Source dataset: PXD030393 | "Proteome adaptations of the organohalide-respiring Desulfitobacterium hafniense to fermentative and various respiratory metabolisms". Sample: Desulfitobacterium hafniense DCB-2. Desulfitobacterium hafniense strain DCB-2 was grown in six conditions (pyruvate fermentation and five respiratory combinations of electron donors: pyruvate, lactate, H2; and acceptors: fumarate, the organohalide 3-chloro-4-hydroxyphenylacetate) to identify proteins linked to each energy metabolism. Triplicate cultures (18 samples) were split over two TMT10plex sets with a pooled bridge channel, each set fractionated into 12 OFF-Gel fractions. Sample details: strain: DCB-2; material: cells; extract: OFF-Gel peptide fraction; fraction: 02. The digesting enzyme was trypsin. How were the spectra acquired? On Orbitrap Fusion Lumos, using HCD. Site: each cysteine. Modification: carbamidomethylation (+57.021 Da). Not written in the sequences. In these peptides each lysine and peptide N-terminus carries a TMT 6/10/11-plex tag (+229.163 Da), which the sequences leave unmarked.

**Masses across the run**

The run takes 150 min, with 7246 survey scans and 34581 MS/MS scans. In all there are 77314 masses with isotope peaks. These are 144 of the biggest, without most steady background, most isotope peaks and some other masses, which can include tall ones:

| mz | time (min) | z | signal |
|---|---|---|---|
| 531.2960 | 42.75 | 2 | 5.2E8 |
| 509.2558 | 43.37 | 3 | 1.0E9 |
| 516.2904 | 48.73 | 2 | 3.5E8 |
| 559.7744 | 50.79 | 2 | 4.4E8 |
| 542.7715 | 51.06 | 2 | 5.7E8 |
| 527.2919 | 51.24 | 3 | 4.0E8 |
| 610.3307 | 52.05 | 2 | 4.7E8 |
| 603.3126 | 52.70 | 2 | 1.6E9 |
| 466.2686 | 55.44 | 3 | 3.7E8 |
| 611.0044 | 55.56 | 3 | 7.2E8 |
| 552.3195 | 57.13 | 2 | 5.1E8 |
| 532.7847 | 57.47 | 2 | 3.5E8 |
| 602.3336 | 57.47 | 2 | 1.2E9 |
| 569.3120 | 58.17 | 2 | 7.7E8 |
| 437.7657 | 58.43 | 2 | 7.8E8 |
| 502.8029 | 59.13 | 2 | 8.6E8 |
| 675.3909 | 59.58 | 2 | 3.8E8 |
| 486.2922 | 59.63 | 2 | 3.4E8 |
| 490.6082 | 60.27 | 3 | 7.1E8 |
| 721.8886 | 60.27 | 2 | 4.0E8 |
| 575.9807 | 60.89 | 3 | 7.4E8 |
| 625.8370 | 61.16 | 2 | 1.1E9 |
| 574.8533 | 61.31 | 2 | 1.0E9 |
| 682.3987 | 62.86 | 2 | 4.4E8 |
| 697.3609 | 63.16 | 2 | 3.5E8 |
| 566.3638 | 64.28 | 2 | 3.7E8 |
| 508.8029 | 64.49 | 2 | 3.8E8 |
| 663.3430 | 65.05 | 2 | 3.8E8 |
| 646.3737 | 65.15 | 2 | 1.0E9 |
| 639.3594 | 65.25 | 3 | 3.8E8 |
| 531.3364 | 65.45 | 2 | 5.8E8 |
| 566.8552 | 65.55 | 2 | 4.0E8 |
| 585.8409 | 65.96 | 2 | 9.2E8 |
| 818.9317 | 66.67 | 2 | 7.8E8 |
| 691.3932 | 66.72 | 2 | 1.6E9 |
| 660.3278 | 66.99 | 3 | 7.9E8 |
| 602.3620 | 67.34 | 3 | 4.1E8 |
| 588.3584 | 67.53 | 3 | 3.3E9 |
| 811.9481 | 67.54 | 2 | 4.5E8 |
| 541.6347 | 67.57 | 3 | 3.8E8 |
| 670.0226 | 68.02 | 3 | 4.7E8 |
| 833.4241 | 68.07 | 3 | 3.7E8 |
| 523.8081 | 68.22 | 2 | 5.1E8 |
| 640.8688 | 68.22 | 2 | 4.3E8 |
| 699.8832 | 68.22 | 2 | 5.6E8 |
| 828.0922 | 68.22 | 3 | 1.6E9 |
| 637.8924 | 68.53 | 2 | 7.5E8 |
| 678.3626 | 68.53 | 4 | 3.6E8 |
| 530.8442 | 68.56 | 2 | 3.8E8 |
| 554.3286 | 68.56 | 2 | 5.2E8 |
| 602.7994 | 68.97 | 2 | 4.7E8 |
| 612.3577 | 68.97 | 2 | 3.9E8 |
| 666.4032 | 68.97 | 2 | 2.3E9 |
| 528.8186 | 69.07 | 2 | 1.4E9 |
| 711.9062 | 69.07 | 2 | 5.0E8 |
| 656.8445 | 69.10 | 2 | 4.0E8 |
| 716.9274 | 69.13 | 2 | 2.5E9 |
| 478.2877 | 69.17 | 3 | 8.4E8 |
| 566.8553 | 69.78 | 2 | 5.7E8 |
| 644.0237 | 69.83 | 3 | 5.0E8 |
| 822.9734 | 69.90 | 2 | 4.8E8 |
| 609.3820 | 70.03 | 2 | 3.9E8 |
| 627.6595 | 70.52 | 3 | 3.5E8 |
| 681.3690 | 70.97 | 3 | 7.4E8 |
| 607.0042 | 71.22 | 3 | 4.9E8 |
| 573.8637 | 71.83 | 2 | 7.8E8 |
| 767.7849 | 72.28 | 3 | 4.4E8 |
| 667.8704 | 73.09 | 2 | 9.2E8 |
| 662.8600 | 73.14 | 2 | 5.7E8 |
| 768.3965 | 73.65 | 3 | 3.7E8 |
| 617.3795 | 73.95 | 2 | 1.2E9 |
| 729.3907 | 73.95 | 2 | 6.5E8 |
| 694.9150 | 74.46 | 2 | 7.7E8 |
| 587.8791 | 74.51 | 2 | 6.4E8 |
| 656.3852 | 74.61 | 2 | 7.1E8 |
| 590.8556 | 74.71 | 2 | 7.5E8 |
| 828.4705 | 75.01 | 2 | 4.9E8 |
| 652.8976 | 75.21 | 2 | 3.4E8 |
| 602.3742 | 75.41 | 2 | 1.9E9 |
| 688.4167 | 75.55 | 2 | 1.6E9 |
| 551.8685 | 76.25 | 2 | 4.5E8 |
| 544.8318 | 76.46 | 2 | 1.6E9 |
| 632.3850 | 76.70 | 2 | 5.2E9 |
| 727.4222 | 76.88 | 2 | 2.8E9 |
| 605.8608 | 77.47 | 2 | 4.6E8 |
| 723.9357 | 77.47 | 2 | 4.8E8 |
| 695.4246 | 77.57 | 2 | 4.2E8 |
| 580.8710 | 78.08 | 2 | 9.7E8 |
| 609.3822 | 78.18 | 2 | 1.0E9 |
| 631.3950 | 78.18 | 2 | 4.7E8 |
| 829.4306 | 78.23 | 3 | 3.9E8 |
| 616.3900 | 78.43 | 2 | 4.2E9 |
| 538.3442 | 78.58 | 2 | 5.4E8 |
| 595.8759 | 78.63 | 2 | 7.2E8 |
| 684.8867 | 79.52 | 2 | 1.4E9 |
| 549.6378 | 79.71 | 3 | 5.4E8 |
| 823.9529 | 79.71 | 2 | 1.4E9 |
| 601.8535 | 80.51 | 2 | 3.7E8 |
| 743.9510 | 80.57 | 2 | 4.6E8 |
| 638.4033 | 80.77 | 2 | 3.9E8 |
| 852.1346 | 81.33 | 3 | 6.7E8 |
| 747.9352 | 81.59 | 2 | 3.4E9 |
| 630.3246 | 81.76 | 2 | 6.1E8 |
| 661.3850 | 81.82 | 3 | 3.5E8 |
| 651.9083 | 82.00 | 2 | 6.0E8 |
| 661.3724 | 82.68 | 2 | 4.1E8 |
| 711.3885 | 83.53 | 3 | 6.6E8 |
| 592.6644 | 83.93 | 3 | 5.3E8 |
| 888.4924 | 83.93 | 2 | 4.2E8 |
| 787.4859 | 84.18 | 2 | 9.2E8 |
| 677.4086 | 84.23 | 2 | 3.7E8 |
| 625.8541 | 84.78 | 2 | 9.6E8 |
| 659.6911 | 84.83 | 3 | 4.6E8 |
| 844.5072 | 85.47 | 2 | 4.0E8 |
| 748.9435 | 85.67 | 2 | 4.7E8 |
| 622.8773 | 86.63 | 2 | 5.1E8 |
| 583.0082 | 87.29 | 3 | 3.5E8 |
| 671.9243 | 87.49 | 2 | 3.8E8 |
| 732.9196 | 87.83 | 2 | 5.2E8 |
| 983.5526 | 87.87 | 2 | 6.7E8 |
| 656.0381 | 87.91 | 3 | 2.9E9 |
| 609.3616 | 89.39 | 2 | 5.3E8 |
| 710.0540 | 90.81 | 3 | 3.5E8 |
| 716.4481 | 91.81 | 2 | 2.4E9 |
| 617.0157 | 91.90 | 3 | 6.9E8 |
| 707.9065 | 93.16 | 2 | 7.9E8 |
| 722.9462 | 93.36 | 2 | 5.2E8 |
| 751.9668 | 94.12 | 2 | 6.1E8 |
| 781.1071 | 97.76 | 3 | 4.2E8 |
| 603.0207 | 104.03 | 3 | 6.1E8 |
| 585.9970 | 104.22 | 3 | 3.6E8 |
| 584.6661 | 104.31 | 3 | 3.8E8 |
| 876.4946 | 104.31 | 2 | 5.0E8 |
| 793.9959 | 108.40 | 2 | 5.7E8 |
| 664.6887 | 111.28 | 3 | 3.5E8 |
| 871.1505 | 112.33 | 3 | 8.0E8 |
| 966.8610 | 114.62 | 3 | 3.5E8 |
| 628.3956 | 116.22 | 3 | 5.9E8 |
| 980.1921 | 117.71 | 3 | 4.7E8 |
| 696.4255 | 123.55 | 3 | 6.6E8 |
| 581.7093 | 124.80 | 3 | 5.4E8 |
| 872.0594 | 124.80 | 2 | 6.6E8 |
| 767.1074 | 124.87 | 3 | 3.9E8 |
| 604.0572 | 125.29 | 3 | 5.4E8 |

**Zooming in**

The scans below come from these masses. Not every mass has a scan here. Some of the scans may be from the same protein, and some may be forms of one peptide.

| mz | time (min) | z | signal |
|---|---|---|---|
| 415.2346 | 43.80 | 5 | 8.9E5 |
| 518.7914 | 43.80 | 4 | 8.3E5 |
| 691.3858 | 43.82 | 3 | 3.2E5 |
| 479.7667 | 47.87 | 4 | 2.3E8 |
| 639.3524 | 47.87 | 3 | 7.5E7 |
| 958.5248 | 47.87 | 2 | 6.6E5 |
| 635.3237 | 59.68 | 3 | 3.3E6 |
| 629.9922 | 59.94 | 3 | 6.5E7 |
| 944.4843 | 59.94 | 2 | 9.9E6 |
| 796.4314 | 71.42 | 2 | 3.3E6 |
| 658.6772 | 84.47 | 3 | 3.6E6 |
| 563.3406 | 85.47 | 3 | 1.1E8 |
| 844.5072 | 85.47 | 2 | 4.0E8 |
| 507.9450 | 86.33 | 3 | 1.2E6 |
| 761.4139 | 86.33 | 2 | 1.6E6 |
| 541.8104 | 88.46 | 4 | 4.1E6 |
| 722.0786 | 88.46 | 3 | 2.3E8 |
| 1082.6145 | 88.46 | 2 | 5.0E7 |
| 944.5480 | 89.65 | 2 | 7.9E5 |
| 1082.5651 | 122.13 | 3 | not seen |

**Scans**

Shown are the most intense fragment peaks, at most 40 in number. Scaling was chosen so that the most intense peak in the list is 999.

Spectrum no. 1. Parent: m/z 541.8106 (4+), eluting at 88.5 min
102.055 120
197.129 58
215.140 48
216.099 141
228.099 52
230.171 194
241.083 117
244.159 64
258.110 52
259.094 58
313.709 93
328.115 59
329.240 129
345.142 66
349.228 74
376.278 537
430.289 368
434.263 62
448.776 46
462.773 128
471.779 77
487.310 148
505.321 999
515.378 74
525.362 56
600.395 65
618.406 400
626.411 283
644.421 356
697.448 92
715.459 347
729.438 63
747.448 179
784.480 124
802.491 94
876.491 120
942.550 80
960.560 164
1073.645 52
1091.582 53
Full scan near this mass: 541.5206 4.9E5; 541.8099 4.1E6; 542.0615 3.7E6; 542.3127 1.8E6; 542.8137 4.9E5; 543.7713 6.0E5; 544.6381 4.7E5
Top hit: VTITASTGLSQEEIEK
Assignment confidence: very high
Next best: n/a
Peak identities:
102.055 120 imm E
197.129 58 internal-TI-18
215.140 48 internal-TI
216.099 141 internal-SQ
228.099 52 none
230.171 194 intact tag
241.083 117 internal-EE-18
244.159 64 y2-18^2+
258.110 52 internal-QE
259.094 58 internal-EE
313.709 93 none
328.115 59 none
329.240 129 b1
345.142 66 internal-SQE
349.228 74 none
376.278 537 y1
430.289 368 b2
434.263 62 none
448.776 46 none
462.773 128 none
471.779 77 none
487.310 148 y2-18
505.321 999 y2
515.378 74 a3
525.362 56 b3-18
600.395 65 y3-18
618.406 400 y3
626.411 283 b4-18
644.421 356 b4
697.448 92 b5-18
715.459 347 b5
729.438 63 y4-18
747.448 179 y4
784.480 124 b6-18
802.491 94 b6
876.491 120 y5
942.550 80 b8-18
960.560 164 b8
1073.645 52 b9
1091.582 53 y7

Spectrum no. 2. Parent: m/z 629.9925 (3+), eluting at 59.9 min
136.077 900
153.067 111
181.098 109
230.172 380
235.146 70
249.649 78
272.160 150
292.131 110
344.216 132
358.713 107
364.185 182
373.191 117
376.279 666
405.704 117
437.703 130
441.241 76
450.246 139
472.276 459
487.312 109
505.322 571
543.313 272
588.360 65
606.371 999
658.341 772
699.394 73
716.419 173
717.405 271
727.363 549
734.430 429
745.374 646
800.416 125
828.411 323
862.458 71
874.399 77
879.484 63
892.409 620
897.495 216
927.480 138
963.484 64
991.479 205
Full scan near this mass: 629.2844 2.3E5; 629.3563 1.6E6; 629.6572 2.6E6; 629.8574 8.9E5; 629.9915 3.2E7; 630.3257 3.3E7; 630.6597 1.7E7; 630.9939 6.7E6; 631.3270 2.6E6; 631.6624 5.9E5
Top hit: NQADSM[+15.9949]VYQTEK
Assignment confidence: very high
Next best: n/a
Peak identities:
136.077 900 imm Y
153.067 111 none
181.098 109 none
230.172 380 intact tag
235.146 70 none
249.649 78 none
272.160 150 none
292.131 110 internal-YQ
344.216 132 b1
358.713 107 y4-18^2+
364.185 182 none
373.191 117 none
376.279 666 y1
405.704 117 none
437.703 130 none
441.241 76 none
450.246 139 none
472.276 459 b2
487.312 109 y2-18
505.322 571 y2
543.313 272 b3
588.360 65 y3-18
606.371 999 y3
658.341 772 b4
699.394 73 none
716.419 173 y4-18
717.405 271 y4-17
727.363 549 b5-18
734.430 429 y4
745.374 646 b5
800.416 125 none
828.411 323 b6-64
862.458 71 none
874.399 77 b6-18
879.484 63 y5-18
892.409 620 b6
897.495 216 y5
927.480 138 b7-64
963.484 64 a7
991.479 205 b7

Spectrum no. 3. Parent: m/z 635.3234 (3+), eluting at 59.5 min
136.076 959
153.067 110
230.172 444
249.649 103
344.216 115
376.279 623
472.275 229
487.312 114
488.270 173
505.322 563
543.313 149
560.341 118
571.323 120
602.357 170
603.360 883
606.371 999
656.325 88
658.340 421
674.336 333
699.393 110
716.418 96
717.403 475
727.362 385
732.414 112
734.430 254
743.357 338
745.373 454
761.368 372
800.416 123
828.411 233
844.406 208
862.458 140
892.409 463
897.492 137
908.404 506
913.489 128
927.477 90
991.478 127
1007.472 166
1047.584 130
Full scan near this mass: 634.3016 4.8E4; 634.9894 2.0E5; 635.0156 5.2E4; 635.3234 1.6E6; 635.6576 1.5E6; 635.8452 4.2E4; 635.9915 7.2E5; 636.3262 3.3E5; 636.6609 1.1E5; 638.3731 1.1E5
Relative to scan 2, this peptide measures about 15.99 Da heavier. Recurring here: that scan's b3, b4, b5, y1, y2, y3, y4 and y5. Shifted by that mass: scan 2's b6 to 908.404, b7 to 1007.472.
Top hit: NQADSM[+31.9898]VYQTEK
Assignment confidence: high
Next best: n/a
Peak identities:
136.076 959 imm Y
153.067 110 none
230.172 444 intact tag
249.649 103 none
344.216 115 b1
376.279 623 y1
472.275 229 b2
487.312 114 y2-18
488.270 173 none
505.322 563 y2
543.313 149 b3
560.341 118 none
571.323 120 none
602.357 170 none
603.360 883 none
606.371 999 y3
656.325 88 none
658.340 421 b4
674.336 333 none
699.393 110 none
716.418 96 y4-18
717.403 475 y4-17
727.362 385 b5-18
732.414 112 none
734.430 254 y4
743.357 338 none
745.373 454 b5
761.368 372 none
800.416 123 none
828.411 233 none
844.406 208 none
862.458 140 none
892.409 463 none
897.492 137 y5
908.404 506 b6
913.489 128 none
927.477 90 none
991.478 127 none
1007.472 166 b7
1047.584 130 none

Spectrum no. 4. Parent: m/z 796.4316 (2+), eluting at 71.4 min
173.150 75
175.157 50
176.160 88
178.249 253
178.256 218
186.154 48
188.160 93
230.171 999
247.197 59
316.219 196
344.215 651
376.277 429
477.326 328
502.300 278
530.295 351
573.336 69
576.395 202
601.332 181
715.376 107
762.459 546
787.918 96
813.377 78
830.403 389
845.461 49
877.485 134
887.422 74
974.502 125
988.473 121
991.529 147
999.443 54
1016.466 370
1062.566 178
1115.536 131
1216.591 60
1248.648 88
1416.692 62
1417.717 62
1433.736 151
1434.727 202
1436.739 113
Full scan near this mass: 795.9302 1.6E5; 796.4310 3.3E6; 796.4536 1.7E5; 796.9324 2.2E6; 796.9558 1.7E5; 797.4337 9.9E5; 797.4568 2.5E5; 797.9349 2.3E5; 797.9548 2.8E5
Top hit: NWANDGEVTK
Assignment confidence: very high
Next best: n/a
Peak identities:
173.150 75 none
175.157 50 none
176.160 88 none
178.249 253 none
178.256 218 none
186.154 48 none
188.160 93 none
230.171 999 intact tag
247.197 59 none
316.219 196 a1
344.215 651 b1
376.277 429 y1
477.326 328 y2
502.300 278 a2
530.295 351 b2
573.336 69 a3
576.395 202 y3
601.332 181 b3
715.376 107 b4
762.459 546 y5
787.918 96 precursor-17^2+
813.377 78 b5-17
830.403 389 b5
845.461 49 none
877.485 134 y6
887.422 74 b6
974.502 125 y7-17
988.473 121 a7
991.529 147 y7
999.443 54 b7-17
1016.466 370 b7
1062.566 178 y8
1115.536 131 b8
1216.591 60 b9
1248.648 88 y9
1416.692 62 none
1417.717 62 none
1433.736 151 none
1434.727 202 none
1436.739 113 none

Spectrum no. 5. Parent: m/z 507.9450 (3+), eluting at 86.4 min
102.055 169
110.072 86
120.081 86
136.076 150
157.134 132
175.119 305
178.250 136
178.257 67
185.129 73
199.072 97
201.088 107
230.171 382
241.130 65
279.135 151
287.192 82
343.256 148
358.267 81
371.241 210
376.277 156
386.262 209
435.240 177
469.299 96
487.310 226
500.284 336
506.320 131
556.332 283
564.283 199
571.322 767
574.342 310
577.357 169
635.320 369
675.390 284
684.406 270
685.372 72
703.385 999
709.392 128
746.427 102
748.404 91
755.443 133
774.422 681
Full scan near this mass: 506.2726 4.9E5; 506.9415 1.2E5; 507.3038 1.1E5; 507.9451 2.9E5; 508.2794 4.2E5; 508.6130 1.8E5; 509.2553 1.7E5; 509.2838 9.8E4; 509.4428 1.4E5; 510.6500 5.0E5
Top hit: GVTSEALAELM[+15.9949]R
Assignment confidence: very high
Next best: n/a
Peak identities:
102.055 169 imm E
110.072 86 none
120.081 86 none
136.076 150 none
157.134 132 internal-AL-28
175.119 305 y1
178.250 136 none
178.257 67 none
185.129 73 internal-AL
199.072 97 none
201.088 107 internal-EA
230.171 382 intact tag
241.130 65 none
279.135 151 none
287.192 82 b1
343.256 148 none
358.267 81 a2
371.241 210 y3-64
376.277 156 none
386.262 209 b2
435.240 177 y3
469.299 96 b3-18
487.310 226 b3
500.284 336 y4-64
506.320 131 none
556.332 283 b4-18
564.283 199 y4
571.322 767 y5-64
574.342 310 b4
577.357 169 none
635.320 369 y5
675.390 284 a5
684.406 270 y6-64
685.372 72 b5-18
703.385 999 b5
709.392 128 none
746.427 102 a6
748.404 91 y6
755.443 133 y7-64
774.422 681 b6

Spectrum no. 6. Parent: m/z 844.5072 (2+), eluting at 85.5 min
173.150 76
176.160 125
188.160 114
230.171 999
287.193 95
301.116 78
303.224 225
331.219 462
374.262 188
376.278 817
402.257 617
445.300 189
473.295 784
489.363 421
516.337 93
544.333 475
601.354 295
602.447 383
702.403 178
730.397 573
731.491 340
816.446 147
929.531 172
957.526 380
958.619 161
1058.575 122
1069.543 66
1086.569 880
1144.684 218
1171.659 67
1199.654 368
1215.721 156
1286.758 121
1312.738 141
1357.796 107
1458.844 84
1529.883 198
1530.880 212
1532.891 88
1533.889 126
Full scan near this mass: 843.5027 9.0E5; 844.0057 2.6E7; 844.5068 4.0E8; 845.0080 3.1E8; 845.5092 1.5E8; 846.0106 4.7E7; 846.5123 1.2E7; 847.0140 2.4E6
Top hit: TAAAGENIELIK
Assignment confidence: very high
Next best: n/a
Peak identities:
173.150 76 none
176.160 125 none
188.160 114 none
230.171 999 intact tag
287.193 95 none
301.116 78 internal-GEN
303.224 225 a1
331.219 462 b1
374.262 188 a2
376.278 817 y1
402.257 617 b2
445.300 189 a3
473.295 784 b3
489.363 421 y2
516.337 93 a4
544.333 475 b4
601.354 295 b5
602.447 383 y3
702.403 178 a6
730.397 573 b6
731.491 340 y4
816.446 147 none
929.531 172 a8
957.526 380 b8
958.619 161 y6
1058.575 122 a9
1069.543 66 b9-17
1086.569 880 b9
1144.684 218 y8
1171.659 67 a10
1199.654 368 b10
1215.721 156 y9
1286.758 121 y10
1312.738 141 b11
1357.796 107 y11
1458.844 84 none
1529.883 198 none
1530.880 212 none
1532.891 88 none
1533.889 126 none

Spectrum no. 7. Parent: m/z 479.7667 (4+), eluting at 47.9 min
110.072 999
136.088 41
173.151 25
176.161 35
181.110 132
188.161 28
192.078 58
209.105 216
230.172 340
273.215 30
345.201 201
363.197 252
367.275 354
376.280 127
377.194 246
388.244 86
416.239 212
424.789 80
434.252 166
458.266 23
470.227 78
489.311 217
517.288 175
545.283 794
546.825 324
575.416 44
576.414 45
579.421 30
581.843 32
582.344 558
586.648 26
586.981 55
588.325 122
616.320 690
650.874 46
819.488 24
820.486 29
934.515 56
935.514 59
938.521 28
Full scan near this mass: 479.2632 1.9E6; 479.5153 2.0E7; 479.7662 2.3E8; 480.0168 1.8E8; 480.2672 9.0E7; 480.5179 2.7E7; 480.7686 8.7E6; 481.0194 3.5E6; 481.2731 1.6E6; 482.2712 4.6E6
Top hit: DAEAHADEDKK
Assignment confidence: very high
Next best: n/a
Peak identities:
110.072 999 imm H
136.088 41 none
173.151 25 none
176.161 35 none
181.110 132 internal-AH-28
188.161 28 none
192.078 58 none
209.105 216 internal-AH
230.172 340 intact tag
273.215 30 none
345.201 201 b1
363.197 252 none
367.275 354 y2^2+
376.280 127 y1
377.194 246 b5^2+
388.244 86 a2
416.239 212 b2
424.789 80 y3^2+
434.252 166 y7^3+
458.266 23 none
470.227 78 b7^2+
489.311 217 y4^2+
517.288 175 a3
545.283 794 b3
546.825 324 y5^2+
575.416 44 none
576.414 45 none
579.421 30 none
581.843 32 none
582.344 558 y6^2+
586.648 26 none
586.981 55 none
588.325 122 a4
616.320 690 b4
650.874 46 y7^2+
819.488 24 none
820.486 29 none
934.515 56 none
935.514 59 none
938.521 28 none

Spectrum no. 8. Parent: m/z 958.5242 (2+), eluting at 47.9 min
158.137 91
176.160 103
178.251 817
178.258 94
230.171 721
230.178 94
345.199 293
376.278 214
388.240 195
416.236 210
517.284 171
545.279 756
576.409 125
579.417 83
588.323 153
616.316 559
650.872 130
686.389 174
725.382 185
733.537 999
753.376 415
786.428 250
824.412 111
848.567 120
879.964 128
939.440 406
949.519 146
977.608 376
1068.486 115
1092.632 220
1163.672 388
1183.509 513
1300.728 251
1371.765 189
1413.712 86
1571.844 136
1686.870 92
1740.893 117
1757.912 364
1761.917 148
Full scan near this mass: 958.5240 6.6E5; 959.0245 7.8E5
Same neutral mass as scan 7, in a different charge state and at about the same time. Recurring here: that scan's b1, b2, b3, b4, y1 and y7^2+.
Top hit: DAEAHADEDKK
Assignment confidence: very high
Next best: n/a
Peak identities:
158.137 91 none
176.160 103 none
178.251 817 none
178.258 94 none
230.171 721 intact tag
230.178 94 none
345.199 293 b1
376.278 214 y1
388.240 195 a2
416.236 210 b2
517.284 171 a3
545.279 756 b3
576.409 125 none
579.417 83 none
588.323 153 a4
616.316 559 b4
650.872 130 y7^2+
686.389 174 y8^2+
725.382 185 a5
733.537 999 y2
753.376 415 b5
786.428 250 y10^2+
824.412 111 b6
848.567 120 y3
879.964 128 none
939.440 406 b7
949.519 146 precursor-18^2+
977.608 376 y4
1068.486 115 b8
1092.632 220 y5
1163.672 388 y6
1183.509 513 b9
1300.728 251 y7
1371.765 189 y8
1413.712 86 none
1571.844 136 y10
1686.870 92 none
1740.893 117 none
1757.912 364 none
1761.917 148 none

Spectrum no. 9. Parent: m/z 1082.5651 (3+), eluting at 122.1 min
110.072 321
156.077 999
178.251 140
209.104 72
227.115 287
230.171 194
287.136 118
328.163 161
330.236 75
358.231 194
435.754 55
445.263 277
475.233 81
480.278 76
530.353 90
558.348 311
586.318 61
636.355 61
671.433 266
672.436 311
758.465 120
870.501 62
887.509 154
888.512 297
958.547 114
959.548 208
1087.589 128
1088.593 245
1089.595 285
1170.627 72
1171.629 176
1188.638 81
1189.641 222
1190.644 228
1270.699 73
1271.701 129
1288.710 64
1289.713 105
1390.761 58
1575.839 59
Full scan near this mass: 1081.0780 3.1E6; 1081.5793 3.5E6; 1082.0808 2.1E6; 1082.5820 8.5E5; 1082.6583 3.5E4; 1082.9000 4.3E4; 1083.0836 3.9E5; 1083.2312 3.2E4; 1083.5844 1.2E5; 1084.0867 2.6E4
Top hit: GVTSEALAELM[+15.9949]RFFFAEVQVN[+0.9840]RIESR
Assignment confidence: very low
Next best: GVTSEALAELM[+15.9949]RFFFAEVQ[+0.9840]VNRIESR, very low; GVTSEALAELM[+15.9949]RFFFAEVQVNRIESR picked at isotope +1, very low
A deamidated peptide is hard to tell from a heavier isotope of the unmodified one.
Peak identities (first sequence):
110.072 321 none
156.077 999 none
178.251 140 none
209.104 72 none
227.115 287 none
230.171 194 intact tag
287.136 118 none
328.163 161 none
330.236 75 none
358.231 194 none
435.754 55 none
445.263 277 none
475.233 81 none
480.278 76 none
530.353 90 none
558.348 311 none
586.318 61 none
636.355 61 none
671.433 266 none
672.436 311 none
758.465 120 none
870.501 62 none
887.509 154 b7
888.512 297 none
958.547 114 b8
959.548 208 none
1087.589 128 b9
1088.593 245 none
1089.595 285 none
1170.627 72 none
1171.629 176 none
1188.638 81 none
1189.641 222 none
1190.644 228 none
1270.699 73 none
1271.701 129 none
1288.710 64 none
1289.713 105 none
1390.761 58 none
1575.839 59 none

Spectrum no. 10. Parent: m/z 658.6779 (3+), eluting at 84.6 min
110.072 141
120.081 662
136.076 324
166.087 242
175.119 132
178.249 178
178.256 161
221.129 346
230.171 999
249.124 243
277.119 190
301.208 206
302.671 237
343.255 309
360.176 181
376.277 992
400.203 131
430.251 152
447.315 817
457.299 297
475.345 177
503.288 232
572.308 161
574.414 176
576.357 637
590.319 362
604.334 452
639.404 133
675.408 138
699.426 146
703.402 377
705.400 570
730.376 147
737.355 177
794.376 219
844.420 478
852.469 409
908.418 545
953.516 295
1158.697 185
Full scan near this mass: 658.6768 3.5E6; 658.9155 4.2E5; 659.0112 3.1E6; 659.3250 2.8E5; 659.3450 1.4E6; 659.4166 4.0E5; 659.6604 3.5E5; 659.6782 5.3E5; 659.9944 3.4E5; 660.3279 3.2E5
Top hit: LCSM[+15.9949]GNITFEEAK
Assignment confidence: very high
Next best: n/a
Peak identities:
110.072 141 none
120.081 662 imm F
136.076 324 none
166.087 242 none
175.119 132 none
178.249 178 none
178.256 161 none
221.129 346 internal-TF-28
230.171 999 intact tag
249.124 243 internal-TF
277.119 190 internal-FE
301.208 206 none
302.671 237 none
343.255 309 b1
360.176 181 none
376.277 992 y1
400.203 131 none
430.251 152 none
447.315 817 y2
457.299 297 none
475.345 177 none
503.288 232 b2
572.308 161 b3-18
574.414 176 none
576.357 637 y3
590.319 362 b3
604.334 452 none
639.404 133 none
675.408 138 none
699.426 146 none
703.402 377 none
705.400 570 y4
730.376 147 b5-64
737.355 177 b4
794.376 219 b5
844.420 478 b6-64
852.469 409 y5
908.418 545 b6
953.516 295 y6
1158.697 185 none

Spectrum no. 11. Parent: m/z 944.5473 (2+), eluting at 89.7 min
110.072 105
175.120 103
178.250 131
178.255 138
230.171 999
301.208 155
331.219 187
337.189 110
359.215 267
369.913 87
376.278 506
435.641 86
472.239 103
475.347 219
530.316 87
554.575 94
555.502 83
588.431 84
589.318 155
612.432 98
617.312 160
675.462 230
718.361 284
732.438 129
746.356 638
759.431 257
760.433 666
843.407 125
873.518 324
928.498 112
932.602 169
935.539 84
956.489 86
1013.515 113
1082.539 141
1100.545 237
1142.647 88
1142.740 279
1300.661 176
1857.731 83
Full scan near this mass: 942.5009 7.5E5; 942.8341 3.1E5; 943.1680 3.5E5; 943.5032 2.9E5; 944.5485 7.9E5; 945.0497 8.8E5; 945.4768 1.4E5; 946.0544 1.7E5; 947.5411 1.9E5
Top hit: ENGSEPIGSISIVK
Assignment confidence: very high
Next best: n/a
Peak identities:
110.072 105 none
175.120 103 none
178.250 131 none
178.255 138 none
230.171 999 intact tag
301.208 155 none
331.219 187 a1
337.189 110 none
359.215 267 b1
369.913 87 none
376.278 506 y1
435.641 86 none
472.239 103 none
475.347 219 y2
530.316 87 none
554.575 94 none
555.502 83 none
588.431 84 y3
589.318 155 a4
612.432 98 none
617.312 160 b4
675.462 230 y4
718.361 284 a5
732.438 129 none
746.356 638 b5
759.431 257 none
760.433 666 none
843.407 125 b6
873.518 324 none
928.498 112 a7
932.602 169 y7
935.539 84 precursor-18^2+
956.489 86 b7
1013.515 113 b8
1082.539 141 b9-18
1100.545 237 b9
1142.647 88 none
1142.740 279 y9
1300.661 176 b11
1857.731 83 none

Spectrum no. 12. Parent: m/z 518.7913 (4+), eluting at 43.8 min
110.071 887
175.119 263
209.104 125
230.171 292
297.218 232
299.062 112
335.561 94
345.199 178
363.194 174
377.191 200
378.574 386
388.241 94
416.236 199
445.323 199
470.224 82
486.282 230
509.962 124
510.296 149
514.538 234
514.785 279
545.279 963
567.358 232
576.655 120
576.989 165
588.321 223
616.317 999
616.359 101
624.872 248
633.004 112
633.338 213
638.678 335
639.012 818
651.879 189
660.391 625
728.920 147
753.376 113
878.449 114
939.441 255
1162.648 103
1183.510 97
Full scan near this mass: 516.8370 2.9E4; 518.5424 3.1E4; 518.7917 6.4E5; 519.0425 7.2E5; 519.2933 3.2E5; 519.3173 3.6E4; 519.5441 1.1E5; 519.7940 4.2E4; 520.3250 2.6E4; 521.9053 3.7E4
Compared with scan 7, this peptide measures about 156.10 Da heavier. Shared peaks include that scan's b1, b2, b3, b4, b5^2+ and b7^2+. Shifted by that mass, divided by the ion's charge: that scan's y2^2+ to 445.323 (y3^2+ here), y4^2+ to 567.358 (y5^2+ here), y5^2+ to 624.872 (y6^2+ here), y6^2+ to 660.391 (y7^2+ here), y7^2+ to 728.920 (y8^2+ here).
Top hit: DAEAHADEDKKR
Assignment confidence: very high
Next best: n/a
Peak identities:
110.071 887 imm H
175.119 263 y1
209.104 125 internal-AH
230.171 292 intact tag
297.218 232 y3^3+
299.062 112 none
335.561 94 y4^3+
345.199 178 b1
363.194 174 none
377.191 200 b5^2+
378.574 386 y5^3+
388.241 94 a2
416.236 199 b2
445.323 199 y3^2+
470.224 82 b7^2+
486.282 230 y8^3+
509.962 124 y9^3+
510.296 149 y9^3+ 13C
514.538 234 precursor-17^4+
514.785 279 precursor-17^4+ 13C
545.279 963 b3
567.358 232 y5^2+
576.655 120 y11^3+
576.989 165 y11^3+ 13C
588.321 223 a4
616.317 999 b4
616.359 101 y6-17^2+
624.872 248 y6^2+
633.004 112 none
633.338 213 none
638.678 335 none
639.012 818 none
651.879 189 y7-17^2+
660.391 625 y7^2+
728.920 147 y8^2+
753.376 113 b5
878.449 114 none
939.441 255 b7
1162.648 103 none
1183.510 97 b9

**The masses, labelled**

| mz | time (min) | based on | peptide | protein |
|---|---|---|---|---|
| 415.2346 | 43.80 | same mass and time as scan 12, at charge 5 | DAEAHADEDKKR | dnaK |
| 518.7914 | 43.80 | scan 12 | DAEAHADEDKKR | dnaK |
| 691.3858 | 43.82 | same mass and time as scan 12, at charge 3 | DAEAHADEDKKR | dnaK |
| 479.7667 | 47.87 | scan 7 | DAEAHADEDKK | dnaK |
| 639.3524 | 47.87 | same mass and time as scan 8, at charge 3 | DAEAHADEDKK | dnaK |
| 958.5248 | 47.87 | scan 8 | DAEAHADEDKK | dnaK |
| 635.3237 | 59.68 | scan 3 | NQADSM[+31.9898]VYQTEK | dnaK |
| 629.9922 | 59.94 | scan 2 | NQADSM[+15.9949]VYQTEK | dnaK |
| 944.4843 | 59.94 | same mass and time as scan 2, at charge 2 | NQADSM[+15.9949]VYQTEK | dnaK |
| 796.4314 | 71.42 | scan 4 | NWANDGEVTK | GCN5-related N-acetyltransferase (B8G1A1) |
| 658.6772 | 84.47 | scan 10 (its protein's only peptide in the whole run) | LCSM[+15.9949]GNITFEEAK | Ubiquitin-associated-domain-containing protein (B8FSQ4) (rests on one peptide) |
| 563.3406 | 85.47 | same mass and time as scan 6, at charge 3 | TAAAGENIELIK | dnaK |
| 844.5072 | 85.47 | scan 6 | TAAAGENIELIK | dnaK |
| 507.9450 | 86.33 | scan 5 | GVTSEALAELM[+15.9949]R | GCN5-related N-acetyltransferase (B8G1A1) |
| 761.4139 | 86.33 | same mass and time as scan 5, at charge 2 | GVTSEALAELM[+15.9949]R | GCN5-related N-acetyltransferase (B8G1A1) |
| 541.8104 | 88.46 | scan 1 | VTITASTGLSQEEIEK | dnaK |
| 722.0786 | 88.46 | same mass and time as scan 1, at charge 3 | VTITASTGLSQEEIEK | dnaK |
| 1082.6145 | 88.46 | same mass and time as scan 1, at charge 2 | VTITASTGLSQEEIEK | dnaK |
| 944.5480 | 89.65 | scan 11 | ENGSEPIGSISIVK | GCN5-related N-acetyltransferase (B8G1A1) |
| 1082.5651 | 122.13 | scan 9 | GVTSEALAELM[+15.9949]RFFFAEVQVN[+0.9840]RIESR (only a guess) | GCN5-related N-acetyltransferase (B8G1A1), if the peptide is right |

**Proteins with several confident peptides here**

- Scans 1, 2, 3, 6, 7, 8 and 12: 5 peptides of Chaperone protein DnaK (dnaK, B8FUN4). These scans cover residues 470-485, 489-500, 508-519 and 545-556 of its 614 residues.
- Scans 4, 5 and 11: 3 peptides of GCN5-related N-acetyltransferase (Dhaf_1259, B8G1A1). These scans cover residues 30-39, 77-90 and 112-123 of its 189 residues. Scan 9 may belong here too.